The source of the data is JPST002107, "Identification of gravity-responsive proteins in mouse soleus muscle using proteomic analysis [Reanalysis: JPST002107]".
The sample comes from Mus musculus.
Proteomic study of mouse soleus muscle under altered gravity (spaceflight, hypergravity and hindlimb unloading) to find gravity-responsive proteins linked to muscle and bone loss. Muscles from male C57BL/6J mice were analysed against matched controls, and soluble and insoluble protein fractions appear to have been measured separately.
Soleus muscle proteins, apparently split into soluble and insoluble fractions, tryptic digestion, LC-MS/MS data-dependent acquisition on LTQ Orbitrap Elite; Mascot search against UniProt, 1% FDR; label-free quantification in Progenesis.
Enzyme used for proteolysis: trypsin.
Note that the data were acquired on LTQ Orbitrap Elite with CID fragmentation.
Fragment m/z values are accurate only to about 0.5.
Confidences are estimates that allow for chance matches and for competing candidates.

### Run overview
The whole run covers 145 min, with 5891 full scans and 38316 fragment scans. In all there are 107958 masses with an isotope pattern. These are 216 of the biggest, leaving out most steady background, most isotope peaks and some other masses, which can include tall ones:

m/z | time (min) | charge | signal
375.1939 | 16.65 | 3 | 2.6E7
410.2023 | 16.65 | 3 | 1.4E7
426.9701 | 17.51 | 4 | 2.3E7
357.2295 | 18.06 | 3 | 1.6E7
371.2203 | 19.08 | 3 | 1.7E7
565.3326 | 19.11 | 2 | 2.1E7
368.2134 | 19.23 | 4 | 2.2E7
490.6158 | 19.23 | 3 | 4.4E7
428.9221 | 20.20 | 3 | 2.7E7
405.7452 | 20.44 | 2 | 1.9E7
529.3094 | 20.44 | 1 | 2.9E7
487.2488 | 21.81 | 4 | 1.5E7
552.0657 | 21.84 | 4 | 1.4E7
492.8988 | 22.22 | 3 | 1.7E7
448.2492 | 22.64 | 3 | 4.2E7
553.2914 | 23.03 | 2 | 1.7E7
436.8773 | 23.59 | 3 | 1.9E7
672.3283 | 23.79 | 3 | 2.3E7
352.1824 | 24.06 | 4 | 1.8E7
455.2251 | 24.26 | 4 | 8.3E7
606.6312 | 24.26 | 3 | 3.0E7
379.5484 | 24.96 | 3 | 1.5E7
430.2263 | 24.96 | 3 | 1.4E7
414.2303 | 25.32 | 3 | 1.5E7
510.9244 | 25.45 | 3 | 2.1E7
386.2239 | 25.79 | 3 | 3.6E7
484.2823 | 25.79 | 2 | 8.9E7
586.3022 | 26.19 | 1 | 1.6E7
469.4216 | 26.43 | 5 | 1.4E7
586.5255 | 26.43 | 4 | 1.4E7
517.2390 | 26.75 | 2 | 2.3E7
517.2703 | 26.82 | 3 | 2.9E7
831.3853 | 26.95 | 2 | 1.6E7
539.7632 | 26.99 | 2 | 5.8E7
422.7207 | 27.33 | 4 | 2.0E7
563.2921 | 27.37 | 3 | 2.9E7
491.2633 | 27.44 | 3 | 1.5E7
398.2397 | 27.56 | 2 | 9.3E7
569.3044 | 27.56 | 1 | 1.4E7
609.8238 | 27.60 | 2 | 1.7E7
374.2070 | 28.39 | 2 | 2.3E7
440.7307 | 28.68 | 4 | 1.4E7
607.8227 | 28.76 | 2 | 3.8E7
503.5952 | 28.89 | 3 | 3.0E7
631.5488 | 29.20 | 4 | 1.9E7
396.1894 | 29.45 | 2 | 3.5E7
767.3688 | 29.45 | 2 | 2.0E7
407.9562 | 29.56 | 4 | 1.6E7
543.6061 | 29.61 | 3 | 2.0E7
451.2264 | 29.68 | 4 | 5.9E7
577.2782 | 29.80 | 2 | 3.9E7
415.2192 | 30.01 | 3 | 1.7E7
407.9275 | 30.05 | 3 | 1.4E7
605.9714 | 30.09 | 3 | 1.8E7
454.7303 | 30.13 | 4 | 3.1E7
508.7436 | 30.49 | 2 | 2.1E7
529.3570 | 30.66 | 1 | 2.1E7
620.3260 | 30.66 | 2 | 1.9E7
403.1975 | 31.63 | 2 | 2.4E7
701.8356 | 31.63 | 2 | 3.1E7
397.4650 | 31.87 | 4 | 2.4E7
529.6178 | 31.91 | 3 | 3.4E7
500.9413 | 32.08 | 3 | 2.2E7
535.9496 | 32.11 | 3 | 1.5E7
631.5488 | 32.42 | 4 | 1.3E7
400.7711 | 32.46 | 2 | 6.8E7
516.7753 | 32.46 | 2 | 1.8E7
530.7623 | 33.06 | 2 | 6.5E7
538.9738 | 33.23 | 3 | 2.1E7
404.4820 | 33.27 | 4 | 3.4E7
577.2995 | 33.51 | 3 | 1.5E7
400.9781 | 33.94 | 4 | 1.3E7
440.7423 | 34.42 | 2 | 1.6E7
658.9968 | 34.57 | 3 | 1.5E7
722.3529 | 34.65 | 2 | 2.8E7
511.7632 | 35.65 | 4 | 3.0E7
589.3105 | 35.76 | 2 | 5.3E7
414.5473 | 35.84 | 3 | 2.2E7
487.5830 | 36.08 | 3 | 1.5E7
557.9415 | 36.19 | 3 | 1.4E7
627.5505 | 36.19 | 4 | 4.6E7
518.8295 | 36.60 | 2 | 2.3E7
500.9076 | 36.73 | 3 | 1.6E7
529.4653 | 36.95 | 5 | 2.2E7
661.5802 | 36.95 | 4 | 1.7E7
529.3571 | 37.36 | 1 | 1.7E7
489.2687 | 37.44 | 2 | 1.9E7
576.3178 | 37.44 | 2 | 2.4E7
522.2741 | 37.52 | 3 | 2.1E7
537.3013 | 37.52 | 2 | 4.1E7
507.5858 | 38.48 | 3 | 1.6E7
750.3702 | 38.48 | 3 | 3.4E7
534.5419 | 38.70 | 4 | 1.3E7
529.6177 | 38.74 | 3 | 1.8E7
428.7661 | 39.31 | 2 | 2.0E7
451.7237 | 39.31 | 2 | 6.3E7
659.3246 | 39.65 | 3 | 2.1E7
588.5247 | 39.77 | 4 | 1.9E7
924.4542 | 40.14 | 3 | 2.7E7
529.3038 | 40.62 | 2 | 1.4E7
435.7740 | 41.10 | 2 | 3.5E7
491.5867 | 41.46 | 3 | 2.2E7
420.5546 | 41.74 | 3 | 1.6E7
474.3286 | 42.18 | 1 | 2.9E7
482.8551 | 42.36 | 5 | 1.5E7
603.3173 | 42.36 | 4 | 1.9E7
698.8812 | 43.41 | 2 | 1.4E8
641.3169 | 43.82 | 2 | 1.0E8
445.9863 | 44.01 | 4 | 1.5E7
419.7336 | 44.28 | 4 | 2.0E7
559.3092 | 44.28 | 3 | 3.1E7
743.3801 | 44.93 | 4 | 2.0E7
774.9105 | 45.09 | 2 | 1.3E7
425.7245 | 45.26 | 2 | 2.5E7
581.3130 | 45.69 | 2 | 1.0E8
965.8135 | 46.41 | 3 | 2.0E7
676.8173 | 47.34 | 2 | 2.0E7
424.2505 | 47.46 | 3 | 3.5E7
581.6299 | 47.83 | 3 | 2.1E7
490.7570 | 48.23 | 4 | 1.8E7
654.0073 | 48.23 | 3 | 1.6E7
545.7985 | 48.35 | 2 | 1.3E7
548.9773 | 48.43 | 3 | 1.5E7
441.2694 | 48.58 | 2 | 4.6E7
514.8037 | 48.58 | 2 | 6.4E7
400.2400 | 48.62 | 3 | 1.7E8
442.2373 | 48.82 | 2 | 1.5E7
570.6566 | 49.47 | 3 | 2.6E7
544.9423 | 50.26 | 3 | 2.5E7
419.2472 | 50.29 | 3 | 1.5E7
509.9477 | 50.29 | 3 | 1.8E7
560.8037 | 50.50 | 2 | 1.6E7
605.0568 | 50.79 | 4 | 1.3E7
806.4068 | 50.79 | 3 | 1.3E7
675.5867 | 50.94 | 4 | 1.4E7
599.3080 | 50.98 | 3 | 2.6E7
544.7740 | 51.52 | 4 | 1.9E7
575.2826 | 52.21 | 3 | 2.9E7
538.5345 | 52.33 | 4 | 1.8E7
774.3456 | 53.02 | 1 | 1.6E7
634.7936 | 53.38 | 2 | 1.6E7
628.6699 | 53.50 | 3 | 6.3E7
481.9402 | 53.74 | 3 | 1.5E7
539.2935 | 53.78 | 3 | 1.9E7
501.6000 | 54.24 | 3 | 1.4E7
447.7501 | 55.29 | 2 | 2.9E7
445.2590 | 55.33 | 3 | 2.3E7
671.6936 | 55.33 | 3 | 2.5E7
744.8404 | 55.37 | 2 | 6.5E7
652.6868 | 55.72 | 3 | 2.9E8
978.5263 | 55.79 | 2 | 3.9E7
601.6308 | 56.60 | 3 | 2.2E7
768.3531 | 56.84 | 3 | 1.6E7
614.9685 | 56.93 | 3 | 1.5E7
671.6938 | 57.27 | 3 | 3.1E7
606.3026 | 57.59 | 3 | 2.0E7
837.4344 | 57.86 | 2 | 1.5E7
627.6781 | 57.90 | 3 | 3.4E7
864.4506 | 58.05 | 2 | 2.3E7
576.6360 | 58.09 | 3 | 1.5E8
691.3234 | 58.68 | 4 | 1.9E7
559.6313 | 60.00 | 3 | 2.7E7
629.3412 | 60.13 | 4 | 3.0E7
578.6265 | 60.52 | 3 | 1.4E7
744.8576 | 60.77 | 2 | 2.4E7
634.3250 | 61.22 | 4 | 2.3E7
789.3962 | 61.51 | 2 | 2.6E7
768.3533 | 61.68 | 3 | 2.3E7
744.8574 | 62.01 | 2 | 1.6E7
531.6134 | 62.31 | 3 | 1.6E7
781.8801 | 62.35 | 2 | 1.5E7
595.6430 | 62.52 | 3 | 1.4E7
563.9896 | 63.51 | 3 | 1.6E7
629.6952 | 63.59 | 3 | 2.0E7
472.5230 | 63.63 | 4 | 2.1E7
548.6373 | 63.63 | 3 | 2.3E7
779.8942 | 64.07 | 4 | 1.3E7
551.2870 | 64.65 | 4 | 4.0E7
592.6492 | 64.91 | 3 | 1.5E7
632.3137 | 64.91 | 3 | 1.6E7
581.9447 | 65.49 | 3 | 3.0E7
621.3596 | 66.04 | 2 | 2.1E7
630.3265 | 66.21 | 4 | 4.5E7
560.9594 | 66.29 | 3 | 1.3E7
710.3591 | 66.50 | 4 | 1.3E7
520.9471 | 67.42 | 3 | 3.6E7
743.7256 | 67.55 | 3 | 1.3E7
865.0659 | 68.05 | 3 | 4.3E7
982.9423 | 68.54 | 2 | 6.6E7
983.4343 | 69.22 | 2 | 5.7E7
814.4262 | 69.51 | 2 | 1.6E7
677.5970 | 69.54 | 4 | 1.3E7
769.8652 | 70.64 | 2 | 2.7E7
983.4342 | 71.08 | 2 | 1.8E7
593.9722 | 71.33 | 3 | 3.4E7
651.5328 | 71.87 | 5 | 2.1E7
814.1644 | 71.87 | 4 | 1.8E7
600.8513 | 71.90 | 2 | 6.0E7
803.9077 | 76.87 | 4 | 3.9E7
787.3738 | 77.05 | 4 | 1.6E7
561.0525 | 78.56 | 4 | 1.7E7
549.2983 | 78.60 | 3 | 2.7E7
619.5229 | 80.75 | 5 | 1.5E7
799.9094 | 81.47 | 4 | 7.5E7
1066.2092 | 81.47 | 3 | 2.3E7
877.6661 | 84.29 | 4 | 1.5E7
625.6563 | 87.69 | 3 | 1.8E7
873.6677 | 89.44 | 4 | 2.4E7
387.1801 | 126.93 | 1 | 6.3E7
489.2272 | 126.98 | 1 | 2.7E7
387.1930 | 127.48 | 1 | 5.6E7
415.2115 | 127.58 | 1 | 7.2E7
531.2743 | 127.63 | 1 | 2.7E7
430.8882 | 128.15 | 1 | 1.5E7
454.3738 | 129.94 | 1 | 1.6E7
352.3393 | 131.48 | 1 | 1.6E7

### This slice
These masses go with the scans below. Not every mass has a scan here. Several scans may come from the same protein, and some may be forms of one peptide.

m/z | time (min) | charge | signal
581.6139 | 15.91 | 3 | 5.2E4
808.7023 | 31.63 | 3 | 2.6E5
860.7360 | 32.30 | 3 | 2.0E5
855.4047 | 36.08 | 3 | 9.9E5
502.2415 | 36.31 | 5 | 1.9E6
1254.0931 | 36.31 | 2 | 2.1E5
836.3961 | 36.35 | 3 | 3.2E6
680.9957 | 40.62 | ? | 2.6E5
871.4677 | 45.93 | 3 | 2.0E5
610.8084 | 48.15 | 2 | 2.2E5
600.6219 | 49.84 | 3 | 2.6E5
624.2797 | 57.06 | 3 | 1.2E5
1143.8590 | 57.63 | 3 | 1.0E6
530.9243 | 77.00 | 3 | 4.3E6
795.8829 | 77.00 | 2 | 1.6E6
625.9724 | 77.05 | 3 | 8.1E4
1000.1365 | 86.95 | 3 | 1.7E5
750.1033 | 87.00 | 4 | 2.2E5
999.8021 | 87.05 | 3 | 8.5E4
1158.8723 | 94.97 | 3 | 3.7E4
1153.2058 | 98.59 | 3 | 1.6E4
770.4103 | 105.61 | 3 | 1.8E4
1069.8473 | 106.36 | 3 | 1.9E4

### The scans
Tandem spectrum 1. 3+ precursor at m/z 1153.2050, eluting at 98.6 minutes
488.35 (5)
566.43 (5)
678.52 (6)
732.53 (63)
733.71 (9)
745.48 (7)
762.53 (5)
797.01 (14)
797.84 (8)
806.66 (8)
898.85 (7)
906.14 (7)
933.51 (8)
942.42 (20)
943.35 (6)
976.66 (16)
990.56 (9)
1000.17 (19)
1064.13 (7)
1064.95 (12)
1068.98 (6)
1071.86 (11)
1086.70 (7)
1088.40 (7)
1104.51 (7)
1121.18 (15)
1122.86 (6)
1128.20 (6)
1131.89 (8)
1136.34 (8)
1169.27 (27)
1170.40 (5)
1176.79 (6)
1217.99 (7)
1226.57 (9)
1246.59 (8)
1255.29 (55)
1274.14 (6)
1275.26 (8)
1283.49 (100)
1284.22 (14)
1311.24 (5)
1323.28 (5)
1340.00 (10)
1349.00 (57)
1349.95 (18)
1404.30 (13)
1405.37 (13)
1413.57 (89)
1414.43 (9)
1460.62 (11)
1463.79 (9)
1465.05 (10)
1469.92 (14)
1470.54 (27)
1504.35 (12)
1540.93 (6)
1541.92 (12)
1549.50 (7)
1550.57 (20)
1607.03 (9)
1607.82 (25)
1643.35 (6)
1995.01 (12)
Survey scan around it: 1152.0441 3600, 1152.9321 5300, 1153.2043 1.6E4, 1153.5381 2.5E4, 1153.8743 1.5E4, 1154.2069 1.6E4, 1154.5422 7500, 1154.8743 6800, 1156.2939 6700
Ions assigned:
678.52	y5
732.53	y13^2
762.53	b6
797.01	y14^2
806.66	y6
942.42	y17^2
976.66	y8
990.56	y18-H2O^2 or b9-NH3
1064.13	y19^2
1071.86	y29^3
1104.51	b10-NH3
1169.27	y21^2
1226.57	y22^2
1274.14	y24-H2O^2
1283.49	y24^2
1340.00	y25-H2O^2 or y25-NH3^2
1349.00	y25^2
1404.30	y26-H2O^2
1413.57	y26^2
1460.62	b13
1463.79	y13
1469.92	y27^2
1504.35	b28^2
1540.93	y28-H2O^2
1607.03	y29^2
1995.01	b18
Best match: NMNC[Carbamidomethyl]IEMGGNPLENSGFEPGAFDGLKLNYLR
Confidence in the match: 0.99

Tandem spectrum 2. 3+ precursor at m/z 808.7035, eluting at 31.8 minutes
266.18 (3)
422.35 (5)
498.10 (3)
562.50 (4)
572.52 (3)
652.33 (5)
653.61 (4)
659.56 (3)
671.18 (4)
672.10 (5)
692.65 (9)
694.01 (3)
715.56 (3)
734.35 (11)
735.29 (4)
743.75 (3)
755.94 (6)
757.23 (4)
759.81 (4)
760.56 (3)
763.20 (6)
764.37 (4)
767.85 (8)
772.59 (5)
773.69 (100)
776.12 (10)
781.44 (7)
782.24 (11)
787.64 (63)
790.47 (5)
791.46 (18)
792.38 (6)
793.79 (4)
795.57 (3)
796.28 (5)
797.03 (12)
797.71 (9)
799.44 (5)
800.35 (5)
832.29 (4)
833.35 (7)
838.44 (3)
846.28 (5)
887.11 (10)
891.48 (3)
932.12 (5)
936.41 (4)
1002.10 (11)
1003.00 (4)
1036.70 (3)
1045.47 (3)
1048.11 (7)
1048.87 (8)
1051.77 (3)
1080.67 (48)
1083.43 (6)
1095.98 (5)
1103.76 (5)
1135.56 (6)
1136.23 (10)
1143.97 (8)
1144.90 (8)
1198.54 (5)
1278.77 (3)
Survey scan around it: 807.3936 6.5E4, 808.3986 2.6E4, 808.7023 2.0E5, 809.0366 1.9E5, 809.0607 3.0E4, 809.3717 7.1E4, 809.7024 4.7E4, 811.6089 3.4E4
Ions assigned:
266.18	b2
422.35	b4
652.33	b6
692.65	y12^2
734.35	y7
735.29	y7 13C
776.12	y14-H2O^2 or y14-NH3^2
787.64	b14-H2O^2
796.28	b14^2
833.35	y8
887.11	y16^2
936.41	y17^2
1002.10	y18^2
1083.43	y10
1095.98	b20^2
1143.97	y21^2
1198.54	y11
Best match: HQGVMVGM[Oxidation]GQK[Carbamidomethyl]DSYVGDEAQSK
Confidence in the match: 0.70

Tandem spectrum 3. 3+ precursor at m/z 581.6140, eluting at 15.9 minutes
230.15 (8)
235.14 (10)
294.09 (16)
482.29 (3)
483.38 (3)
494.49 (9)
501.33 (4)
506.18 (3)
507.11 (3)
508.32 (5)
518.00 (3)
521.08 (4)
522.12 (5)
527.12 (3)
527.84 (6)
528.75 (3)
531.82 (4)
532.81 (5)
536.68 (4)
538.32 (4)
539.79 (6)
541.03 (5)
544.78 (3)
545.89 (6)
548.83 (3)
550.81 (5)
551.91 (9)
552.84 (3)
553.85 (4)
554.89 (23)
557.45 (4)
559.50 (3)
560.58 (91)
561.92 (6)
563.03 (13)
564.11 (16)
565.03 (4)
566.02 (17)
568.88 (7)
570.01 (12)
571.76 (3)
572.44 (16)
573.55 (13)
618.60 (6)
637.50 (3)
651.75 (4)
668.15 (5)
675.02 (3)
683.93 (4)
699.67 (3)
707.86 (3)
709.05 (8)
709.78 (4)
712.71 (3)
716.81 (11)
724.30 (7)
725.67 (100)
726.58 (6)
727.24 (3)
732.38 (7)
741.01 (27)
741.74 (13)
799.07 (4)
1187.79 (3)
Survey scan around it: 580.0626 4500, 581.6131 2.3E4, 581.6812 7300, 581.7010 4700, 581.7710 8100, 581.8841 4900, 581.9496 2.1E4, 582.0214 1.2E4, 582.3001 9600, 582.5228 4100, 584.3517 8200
Ions assigned:
235.14	a2
294.09	y2
494.49	y12^3
508.32	y4
553.85	b9^2
683.93	y11^2
716.81	b12-NH3^2 or b12-H2O^2
724.30	y6
725.67	b12^2
741.01	y12^2
799.07	b13^2
Best match: YVNKKEQESEVDM[Oxidation]K
Confidence in the match: 0.99

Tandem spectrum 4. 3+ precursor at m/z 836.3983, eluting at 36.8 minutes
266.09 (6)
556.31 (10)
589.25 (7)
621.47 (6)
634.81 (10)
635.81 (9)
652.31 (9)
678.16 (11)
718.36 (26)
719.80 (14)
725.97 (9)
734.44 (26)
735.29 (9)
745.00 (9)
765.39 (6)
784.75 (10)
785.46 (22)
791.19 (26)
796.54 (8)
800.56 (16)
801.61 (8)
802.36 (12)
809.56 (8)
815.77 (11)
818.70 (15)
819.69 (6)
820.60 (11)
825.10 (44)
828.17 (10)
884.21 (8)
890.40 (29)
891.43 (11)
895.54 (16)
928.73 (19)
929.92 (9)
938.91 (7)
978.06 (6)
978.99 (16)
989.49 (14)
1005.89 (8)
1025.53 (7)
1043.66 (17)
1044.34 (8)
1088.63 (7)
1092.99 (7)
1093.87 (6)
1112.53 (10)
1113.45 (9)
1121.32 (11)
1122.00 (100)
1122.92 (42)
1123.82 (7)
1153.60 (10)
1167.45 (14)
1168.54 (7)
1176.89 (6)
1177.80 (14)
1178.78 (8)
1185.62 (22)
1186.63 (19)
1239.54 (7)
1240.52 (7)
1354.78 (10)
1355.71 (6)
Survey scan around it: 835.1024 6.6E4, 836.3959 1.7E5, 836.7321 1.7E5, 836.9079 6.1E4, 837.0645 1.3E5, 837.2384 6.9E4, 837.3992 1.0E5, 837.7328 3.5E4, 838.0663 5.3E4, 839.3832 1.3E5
Ions assigned:
266.09	b2
589.25	y5
634.81	b12^2
652.31	b6
678.16	y12^2 or b13^2
718.36	y6
800.56	b15-H2O^2
809.56	b15^2
890.40	y8
891.43	y8 13C
895.54	b17^2
928.73	y17^2
978.06	y18^2
989.49	y9
1025.53	b10
1043.66	y19^2
1092.99	y20^2
1112.53	y21-H2O^2
1122.00	y21^2
1153.60	b11
1167.45	b22^2
1185.62	y22^2
1239.54	y11
1354.78	y12
Best match: HQGVMVGMGQKDSYVGDEAQSKR
Confidence in the match: 0.99

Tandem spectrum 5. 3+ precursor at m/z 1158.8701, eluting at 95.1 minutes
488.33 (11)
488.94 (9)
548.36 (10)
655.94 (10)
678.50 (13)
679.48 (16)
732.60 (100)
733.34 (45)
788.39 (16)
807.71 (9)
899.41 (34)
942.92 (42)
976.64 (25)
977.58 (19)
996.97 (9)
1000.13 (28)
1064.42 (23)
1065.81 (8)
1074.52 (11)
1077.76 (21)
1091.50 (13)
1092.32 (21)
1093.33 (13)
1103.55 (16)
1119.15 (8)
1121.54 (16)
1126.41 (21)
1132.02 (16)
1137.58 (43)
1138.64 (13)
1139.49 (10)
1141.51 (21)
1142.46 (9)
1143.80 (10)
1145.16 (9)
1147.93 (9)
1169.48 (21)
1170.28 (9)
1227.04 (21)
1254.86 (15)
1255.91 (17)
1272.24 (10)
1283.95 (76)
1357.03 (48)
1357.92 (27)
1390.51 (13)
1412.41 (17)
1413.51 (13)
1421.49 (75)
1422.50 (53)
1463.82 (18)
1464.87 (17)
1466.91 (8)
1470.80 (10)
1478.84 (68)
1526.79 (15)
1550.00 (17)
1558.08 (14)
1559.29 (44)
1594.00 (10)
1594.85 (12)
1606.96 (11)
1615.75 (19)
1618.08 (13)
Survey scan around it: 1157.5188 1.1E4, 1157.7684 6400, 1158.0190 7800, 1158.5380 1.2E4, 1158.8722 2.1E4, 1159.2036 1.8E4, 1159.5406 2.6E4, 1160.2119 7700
Compared with scan 1, the neutral mass is about 17.00 Da heavier. The peaks in common include that scan's y17^2, y19^2, y21^2, y22^2 and y24^2. Moved by the same mass, divided by the ion's charge: that scan's y25^2 to 1357.03.
Ions assigned:
548.36	y4-H2O
655.94	y11^2
679.48	y5
733.34	y13^2
807.71	y6
899.41	y16^2
942.92	y17^2
996.97	b18-H2O^2
1000.13	y18^2
1064.42	y19^2
1137.58	b10
1138.64	b10 13C
1169.48	y21^2
1227.04	y22^2
1283.95	y24^2
1357.03	y25^2
1421.49	y26^2
1594.00	y14 or b29^2
Best match: NMNC[Carbamidomethyl]IEM[Oxidation]GGNPLENSGFEPGAFDGLKLN[Deamidated]YLR
Confidence in the match: 0.55
Alternatives: NMNC[Carbamidomethyl]IEM[Oxidation]GGNPLEN[Deamidated]SGFEPGAFDGLKLNYLR - 0.10; NM[Oxidation]NC[Carbamidomethyl]IEMGGNPLENSGFEPGAFDGLKLN[Deamidated]YLR - 0.05
Same sequence; the site is what is uncertain.

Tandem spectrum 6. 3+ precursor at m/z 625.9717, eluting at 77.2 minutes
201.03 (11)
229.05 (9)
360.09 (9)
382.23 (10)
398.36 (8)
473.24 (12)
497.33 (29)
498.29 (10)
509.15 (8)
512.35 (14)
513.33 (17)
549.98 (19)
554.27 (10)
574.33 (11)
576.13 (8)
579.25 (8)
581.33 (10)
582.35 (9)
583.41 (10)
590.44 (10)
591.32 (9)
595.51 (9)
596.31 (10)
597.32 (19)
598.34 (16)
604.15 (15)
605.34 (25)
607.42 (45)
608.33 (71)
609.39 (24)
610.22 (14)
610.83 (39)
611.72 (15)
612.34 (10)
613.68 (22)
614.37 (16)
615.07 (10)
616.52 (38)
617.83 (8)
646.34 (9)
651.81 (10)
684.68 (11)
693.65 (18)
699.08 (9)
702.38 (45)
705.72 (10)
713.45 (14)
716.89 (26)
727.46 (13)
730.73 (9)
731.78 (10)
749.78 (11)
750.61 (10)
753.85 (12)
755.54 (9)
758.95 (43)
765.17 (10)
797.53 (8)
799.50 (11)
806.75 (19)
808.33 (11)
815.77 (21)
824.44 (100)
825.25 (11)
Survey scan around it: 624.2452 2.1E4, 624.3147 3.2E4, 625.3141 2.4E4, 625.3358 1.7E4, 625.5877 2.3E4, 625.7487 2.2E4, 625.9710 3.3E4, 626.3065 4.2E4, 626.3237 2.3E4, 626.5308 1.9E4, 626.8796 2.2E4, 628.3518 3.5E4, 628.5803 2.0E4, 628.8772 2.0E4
Ions assigned:
201.03	a2
360.09	b3
473.24	b4 or y8^2
574.33	y5
608.33	b10^2
651.81	b11^2
702.38	y12^2
758.95	y13^2
808.33	y7
824.44	y14^2
Best match: DIMIEELSHFSNR[Deamidated]GAR
Confidence in the match: 0.65
Alternatives: DIMIEELSHFSN[Deamidated]RGAR - 0.30
Same sequence; the site is what is uncertain.

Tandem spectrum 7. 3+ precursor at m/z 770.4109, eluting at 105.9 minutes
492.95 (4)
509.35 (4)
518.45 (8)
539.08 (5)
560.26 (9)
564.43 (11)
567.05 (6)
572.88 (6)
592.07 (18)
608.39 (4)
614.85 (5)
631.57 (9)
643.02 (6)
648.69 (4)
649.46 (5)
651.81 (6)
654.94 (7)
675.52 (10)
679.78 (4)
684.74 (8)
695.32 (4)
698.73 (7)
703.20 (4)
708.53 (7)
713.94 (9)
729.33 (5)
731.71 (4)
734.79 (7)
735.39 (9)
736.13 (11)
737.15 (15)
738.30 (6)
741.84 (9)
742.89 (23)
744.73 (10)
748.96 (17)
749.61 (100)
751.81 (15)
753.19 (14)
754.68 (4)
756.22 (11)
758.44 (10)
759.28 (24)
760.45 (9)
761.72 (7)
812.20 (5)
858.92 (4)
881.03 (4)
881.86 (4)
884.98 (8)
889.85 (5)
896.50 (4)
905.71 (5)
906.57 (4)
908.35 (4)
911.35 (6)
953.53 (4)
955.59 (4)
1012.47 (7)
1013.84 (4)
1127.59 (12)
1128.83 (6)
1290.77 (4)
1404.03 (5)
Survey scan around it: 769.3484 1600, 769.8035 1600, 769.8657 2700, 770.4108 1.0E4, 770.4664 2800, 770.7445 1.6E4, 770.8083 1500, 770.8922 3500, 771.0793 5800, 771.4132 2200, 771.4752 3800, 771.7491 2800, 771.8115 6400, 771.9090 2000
Ions assigned:
509.35	b5-H2O
518.45	y4
564.43	b10^2
592.07	y9^2
631.57	y5
649.46	y10^2
675.52	y17^3
713.94	y18^3
896.50	b15^2
1127.59	b10
1290.77	b11
Best match: [Carbamidomethyl]-LDLAGRDLTDYLM[Oxidation]KILTER
Confidence in the match: 0.55
Alternatives: LD[Carbamidomethyl]LAGRDLTDYLM[Oxidation]KILTER - 0.10
Same sequence; the site is what is uncertain.

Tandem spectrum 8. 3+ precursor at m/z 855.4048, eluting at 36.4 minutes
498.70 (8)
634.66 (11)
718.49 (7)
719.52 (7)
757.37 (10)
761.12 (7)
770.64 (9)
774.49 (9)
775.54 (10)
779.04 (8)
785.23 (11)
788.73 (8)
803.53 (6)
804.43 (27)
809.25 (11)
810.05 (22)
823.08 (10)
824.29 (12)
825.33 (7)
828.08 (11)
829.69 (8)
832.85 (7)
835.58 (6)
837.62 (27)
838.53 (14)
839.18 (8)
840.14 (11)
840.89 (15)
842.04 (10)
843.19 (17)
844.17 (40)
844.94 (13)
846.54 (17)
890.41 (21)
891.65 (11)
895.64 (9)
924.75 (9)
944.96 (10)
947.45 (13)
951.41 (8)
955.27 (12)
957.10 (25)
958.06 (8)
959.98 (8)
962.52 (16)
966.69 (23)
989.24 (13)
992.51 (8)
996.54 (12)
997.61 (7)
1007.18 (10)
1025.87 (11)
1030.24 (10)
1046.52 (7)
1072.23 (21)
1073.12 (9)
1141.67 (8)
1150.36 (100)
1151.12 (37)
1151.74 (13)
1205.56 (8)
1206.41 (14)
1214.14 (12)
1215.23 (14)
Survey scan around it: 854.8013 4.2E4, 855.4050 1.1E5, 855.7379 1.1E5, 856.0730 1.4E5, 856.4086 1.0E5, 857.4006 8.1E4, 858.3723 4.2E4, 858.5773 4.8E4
Relative to scan 4, this peptide measures about 57.02 Da heavier. Recurring here: that scan's b17^2. Moved by the same mass, divided by the ion's charge: scan 4's y6 to 775.54, y8 to 947.45, y9 to 1046.52, y17^2 to 957.10, y19^2 to 1072.23.
Ions assigned:
757.37	y6-H2O
770.64	y13^2
775.54	y6
890.41	y7
895.64	b17^2
947.45	y8
957.10	y17^2
959.98	b18^2
1046.52	y9
1072.23	y19^2
1150.36	y21^2
1214.14	y22^2
Best match: HQGVMVGMGQKDSYVGDEAQSK[Carbamidomethyl]R
Confidence in the match: 0.60
Alternatives: HQGVMVGMGQKDSYVGDE[Carbamidomethyl]AQSKR - 0.05
Same sequence; the site is what is uncertain.

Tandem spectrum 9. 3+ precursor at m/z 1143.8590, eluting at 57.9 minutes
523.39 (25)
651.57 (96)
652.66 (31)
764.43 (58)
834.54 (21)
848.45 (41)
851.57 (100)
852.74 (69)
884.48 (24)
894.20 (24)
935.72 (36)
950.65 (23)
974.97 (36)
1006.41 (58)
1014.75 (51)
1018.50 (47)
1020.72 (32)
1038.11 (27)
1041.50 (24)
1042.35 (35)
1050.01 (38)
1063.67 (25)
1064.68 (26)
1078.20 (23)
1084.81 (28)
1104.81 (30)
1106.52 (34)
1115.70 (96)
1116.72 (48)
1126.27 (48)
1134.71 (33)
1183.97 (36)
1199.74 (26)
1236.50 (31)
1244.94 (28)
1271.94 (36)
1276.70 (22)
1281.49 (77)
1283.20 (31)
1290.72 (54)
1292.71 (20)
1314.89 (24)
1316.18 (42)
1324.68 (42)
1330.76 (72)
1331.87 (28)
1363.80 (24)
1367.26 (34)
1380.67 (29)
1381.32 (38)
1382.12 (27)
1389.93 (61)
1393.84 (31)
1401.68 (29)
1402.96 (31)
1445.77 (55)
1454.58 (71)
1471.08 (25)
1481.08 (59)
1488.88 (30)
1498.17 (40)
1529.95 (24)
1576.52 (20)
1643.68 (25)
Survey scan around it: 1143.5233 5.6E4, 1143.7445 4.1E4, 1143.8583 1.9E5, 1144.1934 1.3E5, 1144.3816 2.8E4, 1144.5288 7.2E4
Ions assigned:
523.39	y5
651.57	y7
652.66	y7 13C
764.43	y8
834.54	y9-NH3
848.45	b7
851.57	y9
852.74	y9 13C
935.72	b8
950.65	b17^2
974.97	y18^2
1014.75	y10 or b18^2
1018.50	y19^2
1050.01	b19^2
1063.67	b9
1084.81	b20-H2O^2
1104.81	y21^2
1115.70	y11
1116.72	y11 13C
1134.71	b10
1183.97	y23^2
1292.71	b12
1330.76	y13
1331.87	y13 13C
1380.67	b25-H2O^2
1389.93	b25^2
1393.84	b13
1401.68	y14
1529.95	y15
1643.68	b15
Best match: RQESEAFSQASATSYQQQASQTYSLGASSSSR with an M+1 precursor
Confidence in the match: 0.90

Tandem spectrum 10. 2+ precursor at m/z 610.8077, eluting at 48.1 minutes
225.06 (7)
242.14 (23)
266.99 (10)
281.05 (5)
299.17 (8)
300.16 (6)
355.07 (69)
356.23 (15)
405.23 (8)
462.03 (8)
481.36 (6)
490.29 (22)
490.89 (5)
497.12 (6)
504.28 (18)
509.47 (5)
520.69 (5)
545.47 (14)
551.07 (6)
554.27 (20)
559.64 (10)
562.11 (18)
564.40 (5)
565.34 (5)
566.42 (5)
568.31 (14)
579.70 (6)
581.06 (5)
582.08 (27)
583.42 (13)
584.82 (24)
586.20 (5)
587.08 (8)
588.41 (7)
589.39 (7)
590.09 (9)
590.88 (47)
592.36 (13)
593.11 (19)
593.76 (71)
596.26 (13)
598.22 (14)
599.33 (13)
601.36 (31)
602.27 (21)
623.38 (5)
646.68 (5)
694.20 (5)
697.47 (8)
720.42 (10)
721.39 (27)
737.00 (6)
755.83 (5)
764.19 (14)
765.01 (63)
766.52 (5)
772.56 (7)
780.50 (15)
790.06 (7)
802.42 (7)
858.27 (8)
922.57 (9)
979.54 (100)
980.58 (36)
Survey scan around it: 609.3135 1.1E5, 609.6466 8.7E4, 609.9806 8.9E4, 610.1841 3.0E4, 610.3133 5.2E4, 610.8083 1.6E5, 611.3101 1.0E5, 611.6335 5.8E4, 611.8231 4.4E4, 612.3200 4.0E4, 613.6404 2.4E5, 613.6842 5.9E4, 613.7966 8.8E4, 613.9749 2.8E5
Ions assigned:
225.06	b2-NH3
242.14	b2
281.05	b3-H2O
299.17	b3
405.23	y3
490.29	y8^2
554.27	y9^2
568.31	y4
601.36	precursor-H2O^2
697.47	y5
922.57	y7
979.54	y8
980.58	y8 13C
Best match: LQGPQEYMVR
Confidence in the match: 0.99

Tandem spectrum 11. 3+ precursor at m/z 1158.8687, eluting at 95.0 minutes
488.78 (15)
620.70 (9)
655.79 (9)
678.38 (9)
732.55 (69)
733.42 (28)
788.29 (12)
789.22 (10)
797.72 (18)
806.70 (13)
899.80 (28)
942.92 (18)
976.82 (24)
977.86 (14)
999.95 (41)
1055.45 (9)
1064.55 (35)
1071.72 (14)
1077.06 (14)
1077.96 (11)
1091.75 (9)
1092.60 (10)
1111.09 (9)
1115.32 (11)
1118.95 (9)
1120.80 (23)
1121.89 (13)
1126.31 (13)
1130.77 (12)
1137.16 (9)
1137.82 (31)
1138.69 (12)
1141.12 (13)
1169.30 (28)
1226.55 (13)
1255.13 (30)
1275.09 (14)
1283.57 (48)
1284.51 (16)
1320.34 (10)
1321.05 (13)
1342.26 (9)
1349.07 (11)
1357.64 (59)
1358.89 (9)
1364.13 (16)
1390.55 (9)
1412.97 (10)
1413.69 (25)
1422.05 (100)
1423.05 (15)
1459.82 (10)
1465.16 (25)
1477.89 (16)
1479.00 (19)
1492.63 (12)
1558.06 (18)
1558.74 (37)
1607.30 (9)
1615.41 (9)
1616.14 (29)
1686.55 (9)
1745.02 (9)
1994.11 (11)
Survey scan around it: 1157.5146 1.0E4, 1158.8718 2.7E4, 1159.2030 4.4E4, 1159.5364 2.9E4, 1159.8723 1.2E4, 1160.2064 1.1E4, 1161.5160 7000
Ions assigned:
655.79	y11^2
797.72	y14^2
899.80	y16^2
942.92	y17^2
999.95	y18^2
1064.55	y19^2
1092.60	y9
1118.95	b21^2
1226.55	y22^2
1255.13	y23^2
1283.57	y24^2
1357.64	y25^2
1422.05	y26^2
1558.06	y28^2
1615.41	y29^2
Best match: NMNC[Carbamidomethyl]IEM[Oxidation]GGNPLENSGFEPGAFDGLKLN[Deamidated]YLR
Confidence in the match: 0.20
Alternatives: NMNC[Carbamidomethyl]IEM[Oxidation]GGNPLEN[Deamidated]SGFEPGAFDGLKLNYLR - 0.10; NM[Oxidation]NC[Carbamidomethyl]IEMGGNPLEN[Deamidated]SGFEPGAFDGLKLNYLR - 0.10
Same sequence; the site is what is uncertain.

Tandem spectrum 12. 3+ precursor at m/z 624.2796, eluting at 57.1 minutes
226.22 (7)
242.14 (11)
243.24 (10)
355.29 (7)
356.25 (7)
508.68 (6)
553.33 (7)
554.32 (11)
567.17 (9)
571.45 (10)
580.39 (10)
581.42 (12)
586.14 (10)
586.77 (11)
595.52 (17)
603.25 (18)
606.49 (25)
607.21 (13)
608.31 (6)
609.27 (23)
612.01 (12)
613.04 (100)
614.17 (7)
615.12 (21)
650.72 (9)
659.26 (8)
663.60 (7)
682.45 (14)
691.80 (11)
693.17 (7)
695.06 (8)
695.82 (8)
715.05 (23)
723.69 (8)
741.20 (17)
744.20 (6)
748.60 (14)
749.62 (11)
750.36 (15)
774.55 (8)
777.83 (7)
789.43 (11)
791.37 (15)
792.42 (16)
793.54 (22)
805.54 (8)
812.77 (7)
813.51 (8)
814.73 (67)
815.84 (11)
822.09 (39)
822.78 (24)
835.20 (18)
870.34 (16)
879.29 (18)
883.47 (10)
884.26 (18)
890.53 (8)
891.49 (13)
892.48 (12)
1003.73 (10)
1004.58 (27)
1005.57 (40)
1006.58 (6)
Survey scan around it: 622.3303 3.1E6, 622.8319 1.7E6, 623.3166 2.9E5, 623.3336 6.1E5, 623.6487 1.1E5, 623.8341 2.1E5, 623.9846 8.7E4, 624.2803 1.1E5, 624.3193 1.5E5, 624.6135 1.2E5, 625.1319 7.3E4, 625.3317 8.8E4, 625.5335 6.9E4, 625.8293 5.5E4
Ions assigned:
554.32	y4
595.52	b9^2 or y13^3
659.26	b10^2
682.45	y5
741.20	b11^2
805.54	b12^2
835.20	y12^2
Best match: SDK[Carbamidomethyl]YTFENFQYESR
Confidence in the match: 0.20
Alternatives: [Carbamidomethyl]-SDKYTFENFQYESR - 0.10; SDKYTFE[Carbamidomethyl]NFQYESR - 0.05
Same sequence; the site is what is uncertain.

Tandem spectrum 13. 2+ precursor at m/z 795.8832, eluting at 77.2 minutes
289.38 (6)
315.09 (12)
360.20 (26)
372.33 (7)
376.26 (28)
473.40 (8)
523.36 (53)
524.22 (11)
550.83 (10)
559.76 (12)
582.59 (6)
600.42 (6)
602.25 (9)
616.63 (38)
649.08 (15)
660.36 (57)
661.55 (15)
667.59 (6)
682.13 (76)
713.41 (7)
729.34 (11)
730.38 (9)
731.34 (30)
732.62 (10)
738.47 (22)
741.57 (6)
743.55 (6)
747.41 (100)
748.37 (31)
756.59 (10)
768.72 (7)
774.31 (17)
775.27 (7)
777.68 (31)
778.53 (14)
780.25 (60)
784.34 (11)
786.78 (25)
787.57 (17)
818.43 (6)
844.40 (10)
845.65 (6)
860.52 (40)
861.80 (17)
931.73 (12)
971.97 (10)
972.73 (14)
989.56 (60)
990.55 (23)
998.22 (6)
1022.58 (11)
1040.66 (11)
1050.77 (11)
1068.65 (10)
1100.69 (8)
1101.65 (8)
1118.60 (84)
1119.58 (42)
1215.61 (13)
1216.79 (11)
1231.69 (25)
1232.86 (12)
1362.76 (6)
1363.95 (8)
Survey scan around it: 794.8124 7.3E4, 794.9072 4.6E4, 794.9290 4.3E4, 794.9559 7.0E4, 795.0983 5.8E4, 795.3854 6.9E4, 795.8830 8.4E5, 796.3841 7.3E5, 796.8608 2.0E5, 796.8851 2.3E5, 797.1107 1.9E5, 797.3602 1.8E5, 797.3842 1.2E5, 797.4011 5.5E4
Ions assigned:
289.38	y2
360.20	b3
376.26	y3
473.40	b4
523.36	y4
524.22	y4 13C
550.83	y9-H2O^2
559.76	y9^2
602.25	b5
616.63	y10^2
660.36	y5
661.55	y5 13C
682.13	y11^2
713.41	b6-H2O
729.34	y6-H2O or y12-H2O^2
731.34	b6
738.47	y12^2
747.41	y6
748.37	y6 13C
786.78	precursor-H2O^2
844.40	b7
860.52	y7
989.56	y8
990.55	y8 13C
1068.65	b9
1118.60	y9
1119.58	y9 13C
1215.61	b10
1216.79	b10 13C
1231.69	y10
1232.86	y10 13C
1362.76	y11
Best match: DIMIEELSHFSNR
Confidence in the match: 0.99

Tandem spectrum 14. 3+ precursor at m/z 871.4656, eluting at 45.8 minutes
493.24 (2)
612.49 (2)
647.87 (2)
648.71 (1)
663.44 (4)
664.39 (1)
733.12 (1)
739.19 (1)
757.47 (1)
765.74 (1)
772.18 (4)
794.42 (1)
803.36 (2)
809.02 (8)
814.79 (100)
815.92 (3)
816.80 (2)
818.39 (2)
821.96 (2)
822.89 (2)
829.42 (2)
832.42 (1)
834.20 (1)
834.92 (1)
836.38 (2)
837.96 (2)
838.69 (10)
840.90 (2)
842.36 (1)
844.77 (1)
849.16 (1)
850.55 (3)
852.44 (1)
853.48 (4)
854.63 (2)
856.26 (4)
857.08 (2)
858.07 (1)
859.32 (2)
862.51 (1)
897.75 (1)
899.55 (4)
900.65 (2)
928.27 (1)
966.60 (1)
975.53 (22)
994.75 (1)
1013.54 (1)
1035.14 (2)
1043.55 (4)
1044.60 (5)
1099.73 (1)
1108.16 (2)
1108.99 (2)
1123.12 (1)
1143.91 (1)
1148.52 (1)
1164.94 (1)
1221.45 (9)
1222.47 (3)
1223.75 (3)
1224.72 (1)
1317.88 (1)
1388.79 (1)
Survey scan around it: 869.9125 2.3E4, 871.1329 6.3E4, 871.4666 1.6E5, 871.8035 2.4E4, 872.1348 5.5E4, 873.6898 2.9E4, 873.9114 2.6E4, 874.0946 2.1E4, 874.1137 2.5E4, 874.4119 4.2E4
Ions assigned:
663.44	b6
664.39	b6 13C
814.79	y21^3
822.89	b22^3
838.69	y22^3
975.53	y17^2
1221.45	y21^2
Best match: VAPEEHPTLLTEAPLNPK[Carboxymethyl]ANREK
Confidence in the match: 0.35

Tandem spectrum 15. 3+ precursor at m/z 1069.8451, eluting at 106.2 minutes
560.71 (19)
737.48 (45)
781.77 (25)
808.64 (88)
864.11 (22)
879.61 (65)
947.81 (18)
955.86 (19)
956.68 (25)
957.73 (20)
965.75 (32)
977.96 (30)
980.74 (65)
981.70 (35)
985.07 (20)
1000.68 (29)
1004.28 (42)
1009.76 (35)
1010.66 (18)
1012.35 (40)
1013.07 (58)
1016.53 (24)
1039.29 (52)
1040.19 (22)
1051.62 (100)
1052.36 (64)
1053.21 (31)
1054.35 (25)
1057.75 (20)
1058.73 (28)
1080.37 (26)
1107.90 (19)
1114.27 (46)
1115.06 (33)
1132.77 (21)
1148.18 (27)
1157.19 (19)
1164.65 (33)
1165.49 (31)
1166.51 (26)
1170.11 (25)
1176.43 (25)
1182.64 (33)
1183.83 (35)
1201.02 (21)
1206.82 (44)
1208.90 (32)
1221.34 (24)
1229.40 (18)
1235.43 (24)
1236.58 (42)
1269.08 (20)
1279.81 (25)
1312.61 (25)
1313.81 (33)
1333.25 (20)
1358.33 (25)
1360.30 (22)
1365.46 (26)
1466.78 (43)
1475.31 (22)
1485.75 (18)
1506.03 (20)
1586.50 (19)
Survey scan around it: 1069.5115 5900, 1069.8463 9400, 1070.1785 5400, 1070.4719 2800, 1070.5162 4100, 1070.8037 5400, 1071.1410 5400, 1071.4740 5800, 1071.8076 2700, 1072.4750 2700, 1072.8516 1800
Ions assigned:
737.48	y7
808.64	y8
879.61	y9
956.68	y18-H2O^2
965.75	y18^2
980.74	y10
981.70	y10 13C
1051.62	y11
1182.64	y12
1201.02	b20^2
1269.08	y23^2
1279.81	b22^2
1466.78	b26^2
Best match: DIK[Carboxymethyl]EKLC[Carbamidomethyl]YVALDFENEMATAASSSSLEK
Confidence in the match: 0.20
Alternatives: DIKEK[Carboxymethyl]LC[Carbamidomethyl]YVALDFENEMATAASSSSLEK - 0.20
Same sequence; the site is what is uncertain.

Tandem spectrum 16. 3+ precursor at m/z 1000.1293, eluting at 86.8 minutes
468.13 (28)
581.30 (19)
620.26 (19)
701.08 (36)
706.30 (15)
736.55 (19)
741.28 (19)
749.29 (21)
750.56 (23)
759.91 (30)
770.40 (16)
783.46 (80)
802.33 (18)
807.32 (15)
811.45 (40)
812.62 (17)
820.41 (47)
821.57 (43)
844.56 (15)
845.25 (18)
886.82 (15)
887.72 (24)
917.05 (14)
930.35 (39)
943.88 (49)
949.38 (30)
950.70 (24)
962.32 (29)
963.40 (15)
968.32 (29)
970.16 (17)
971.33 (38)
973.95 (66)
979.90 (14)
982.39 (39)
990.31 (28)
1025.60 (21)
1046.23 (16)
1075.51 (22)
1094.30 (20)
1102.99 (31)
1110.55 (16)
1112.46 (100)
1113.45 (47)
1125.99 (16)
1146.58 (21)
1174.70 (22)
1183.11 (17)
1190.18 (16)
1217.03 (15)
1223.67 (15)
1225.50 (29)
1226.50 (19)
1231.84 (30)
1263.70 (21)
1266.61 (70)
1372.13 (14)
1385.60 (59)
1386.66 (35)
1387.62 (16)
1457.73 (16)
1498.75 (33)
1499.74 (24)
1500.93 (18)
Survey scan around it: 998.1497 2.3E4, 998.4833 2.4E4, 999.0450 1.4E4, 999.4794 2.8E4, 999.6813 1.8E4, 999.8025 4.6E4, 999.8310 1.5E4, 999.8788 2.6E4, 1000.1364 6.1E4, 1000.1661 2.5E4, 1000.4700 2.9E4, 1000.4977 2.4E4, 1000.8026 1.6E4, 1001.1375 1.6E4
Ions assigned: none
Best match: unassigned

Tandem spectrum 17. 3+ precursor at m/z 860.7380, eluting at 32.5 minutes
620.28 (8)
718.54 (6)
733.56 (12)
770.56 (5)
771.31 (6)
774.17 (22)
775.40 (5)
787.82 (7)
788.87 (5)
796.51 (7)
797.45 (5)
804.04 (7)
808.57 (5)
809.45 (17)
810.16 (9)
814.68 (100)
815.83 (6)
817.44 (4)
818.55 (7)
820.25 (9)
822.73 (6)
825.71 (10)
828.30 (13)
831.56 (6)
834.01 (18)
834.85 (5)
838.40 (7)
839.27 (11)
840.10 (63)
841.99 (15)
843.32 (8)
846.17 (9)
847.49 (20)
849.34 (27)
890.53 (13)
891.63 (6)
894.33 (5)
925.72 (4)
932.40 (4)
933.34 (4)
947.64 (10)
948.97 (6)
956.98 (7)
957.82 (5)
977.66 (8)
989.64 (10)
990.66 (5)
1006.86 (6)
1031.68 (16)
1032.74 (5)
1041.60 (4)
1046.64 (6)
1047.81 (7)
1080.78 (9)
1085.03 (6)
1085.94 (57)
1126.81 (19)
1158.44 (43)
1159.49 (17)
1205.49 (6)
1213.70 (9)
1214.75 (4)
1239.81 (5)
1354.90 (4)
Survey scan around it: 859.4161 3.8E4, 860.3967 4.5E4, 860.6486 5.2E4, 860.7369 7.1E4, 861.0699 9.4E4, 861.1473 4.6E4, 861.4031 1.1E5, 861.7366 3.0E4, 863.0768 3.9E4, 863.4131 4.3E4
Relative to scan 4, this peptide measures about 73.02 Da heavier. The peaks in common include scan 4's y6, y8 and y9. Moved by the same mass, divided by the ion's charge: scan 4's b15^2 to 846.17, y21^2 to 1158.44.
Ions assigned:
620.28	y11^2
718.54	y6
770.56	y13^2
796.51	b14^2
828.30	a8
838.40	b8-H2O
839.27	b8-NH3
846.17	b15^2
890.53	y8
891.63	y8 13C
956.98	y17^2
989.64	y9
990.66	y9 13C
1041.60	b10
1158.44	y21^2
Best match: HQGVM[Oxidation]VGMGQK[Carbamidomethyl]DSYVGDEAQSKR
Confidence in the match: 0.55
Alternatives: HQGVM[Oxidation]VGMGQKD[Carbamidomethyl]SYVGDEAQSKR - 0.10
Same sequence; the site is what is uncertain.

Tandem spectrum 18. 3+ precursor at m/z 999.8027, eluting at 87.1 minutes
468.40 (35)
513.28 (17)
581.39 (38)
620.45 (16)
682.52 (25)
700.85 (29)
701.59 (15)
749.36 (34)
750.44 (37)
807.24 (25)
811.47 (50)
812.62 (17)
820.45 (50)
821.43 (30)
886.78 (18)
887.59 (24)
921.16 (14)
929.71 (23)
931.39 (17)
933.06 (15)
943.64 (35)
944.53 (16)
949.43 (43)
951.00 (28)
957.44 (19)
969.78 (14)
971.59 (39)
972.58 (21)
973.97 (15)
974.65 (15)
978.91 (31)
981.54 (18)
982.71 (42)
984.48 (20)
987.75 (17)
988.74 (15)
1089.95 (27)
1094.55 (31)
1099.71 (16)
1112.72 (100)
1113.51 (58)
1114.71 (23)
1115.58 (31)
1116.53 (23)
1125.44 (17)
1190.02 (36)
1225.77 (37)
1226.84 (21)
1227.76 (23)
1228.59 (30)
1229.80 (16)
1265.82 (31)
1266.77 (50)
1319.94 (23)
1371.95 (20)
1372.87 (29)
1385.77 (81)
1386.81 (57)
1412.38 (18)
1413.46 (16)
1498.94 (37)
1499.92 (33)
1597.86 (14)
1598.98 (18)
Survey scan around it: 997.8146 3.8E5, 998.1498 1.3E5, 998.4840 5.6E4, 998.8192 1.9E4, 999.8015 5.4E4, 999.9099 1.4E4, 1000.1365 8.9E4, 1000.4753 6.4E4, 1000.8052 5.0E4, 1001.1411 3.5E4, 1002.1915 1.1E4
Ions assigned:
468.40	b4
581.39	b5
620.45	y4
682.52	b6
700.85	b12^2
749.36	y5
750.44	b13^2
807.24	b14^2
811.47	b7
812.62	b7 13C
820.45	y6
821.43	y6 13C
943.64	b16^2
949.43	y7
971.59	b8
972.58	b8 13C
1089.95	b18^2
1099.71	b9
1112.72	y8
1125.44	b19^2
1190.02	b20^2
1225.77	y9
1226.84	y9 13C
1228.59	b10
1265.82	y20^2
1371.95	y22^2
1385.77	y10
1386.81	y10 13C
1412.38	b23^2 or y23-H2O^2
1498.94	y11
1597.86	y12
Best match: RVPDITEC[Carbamidomethyl]KEGDVLC[Carbamidomethyl]IYEAEMQWR
Confidence in the match: 0.99

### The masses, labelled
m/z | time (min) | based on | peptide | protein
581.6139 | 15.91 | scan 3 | YVNKKEQESEVDM[Oxidation]K | Ndufs8
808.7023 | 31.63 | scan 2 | HQGVMVGM[Oxidation]GQK[Carbamidomethyl]DSYVGDEAQSK (uncertain) | Acta1 (or a close relative), if the peptide is right
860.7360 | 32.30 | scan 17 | HQGVM[Oxidation]VGMGQK[Carbamidomethyl]DSYVGDEAQSKR (uncertain) | Acta1 (or a close relative), if the peptide is right
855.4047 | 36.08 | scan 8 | HQGVMVGMGQKDSYVGDEAQSK[Carbamidomethyl]R (uncertain) | Acta1 (or a close relative), if the peptide is right
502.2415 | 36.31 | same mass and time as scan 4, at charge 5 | HQGVMVGMGQKDSYVGDEAQSKR | Acta1 (or a close relative)
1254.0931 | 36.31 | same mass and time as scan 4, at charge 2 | HQGVMVGMGQKDSYVGDEAQSKR | Acta1 (or a close relative)
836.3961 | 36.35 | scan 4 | HQGVMVGMGQKDSYVGDEAQSKR | Acta1 (or a close relative)
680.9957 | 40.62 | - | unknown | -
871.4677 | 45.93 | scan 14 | VAPEEHPTLLTEAPLNPK[Carboxymethyl]ANREK (only a guess) | Acta1 (or a close relative), if the peptide is right
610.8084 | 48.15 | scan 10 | LQGPQEYMVR | Cilp2
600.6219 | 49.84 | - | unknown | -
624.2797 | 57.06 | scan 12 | SDK[Carbamidomethyl]YTFENFQYESR (only a guess) | Myoz2, if the peptide is right
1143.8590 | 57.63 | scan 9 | RQESEAFSQASATSYQQQASQTYSLGASSSSR with an M+1 precursor | Myom1
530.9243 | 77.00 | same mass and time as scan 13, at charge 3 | DIMIEELSHFSNR | Myoz2
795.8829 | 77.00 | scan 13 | DIMIEELSHFSNR | Myoz2
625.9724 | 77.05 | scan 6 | DIMIEELSHFSNR[Deamidated]GAR (site uncertain) | Myoz2
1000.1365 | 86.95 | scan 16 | unknown | -
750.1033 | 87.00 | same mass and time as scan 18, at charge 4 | RVPDITEC[Carbamidomethyl]KEGDVLC[Carbamidomethyl]IYEAEMQWR | Ndufb10
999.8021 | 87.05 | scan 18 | RVPDITEC[Carbamidomethyl]KEGDVLC[Carbamidomethyl]IYEAEMQWR | Ndufb10
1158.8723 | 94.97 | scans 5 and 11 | NMNC[Carbamidomethyl]IEM[Oxidation]GGNPLENSGFEPGAFDGLKLN[Deamidated]YLR (uncertain) | Bgn, if the peptide is right
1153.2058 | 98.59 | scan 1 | NMNC[Carbamidomethyl]IEMGGNPLENSGFEPGAFDGLKLNYLR | Bgn
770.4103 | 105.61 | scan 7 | [Carbamidomethyl]-LDLAGRDLTDYLM[Oxidation]KILTER (uncertain) | Acta1 (or a close relative), if the peptide is right
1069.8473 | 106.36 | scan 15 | DIK[Carboxymethyl]EKLC[Carbamidomethyl]YVALDFENEMATAASSSSLEK (only a guess) | Acta1 (or a close relative), if the peptide is right

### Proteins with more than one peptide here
- Scans 6 and 13: 2 peptides of Myozenin-2 (Myoz2, Q9JJW5). These scans cover residues 41-56 of its 264 residues. Scan 12 may belong here too.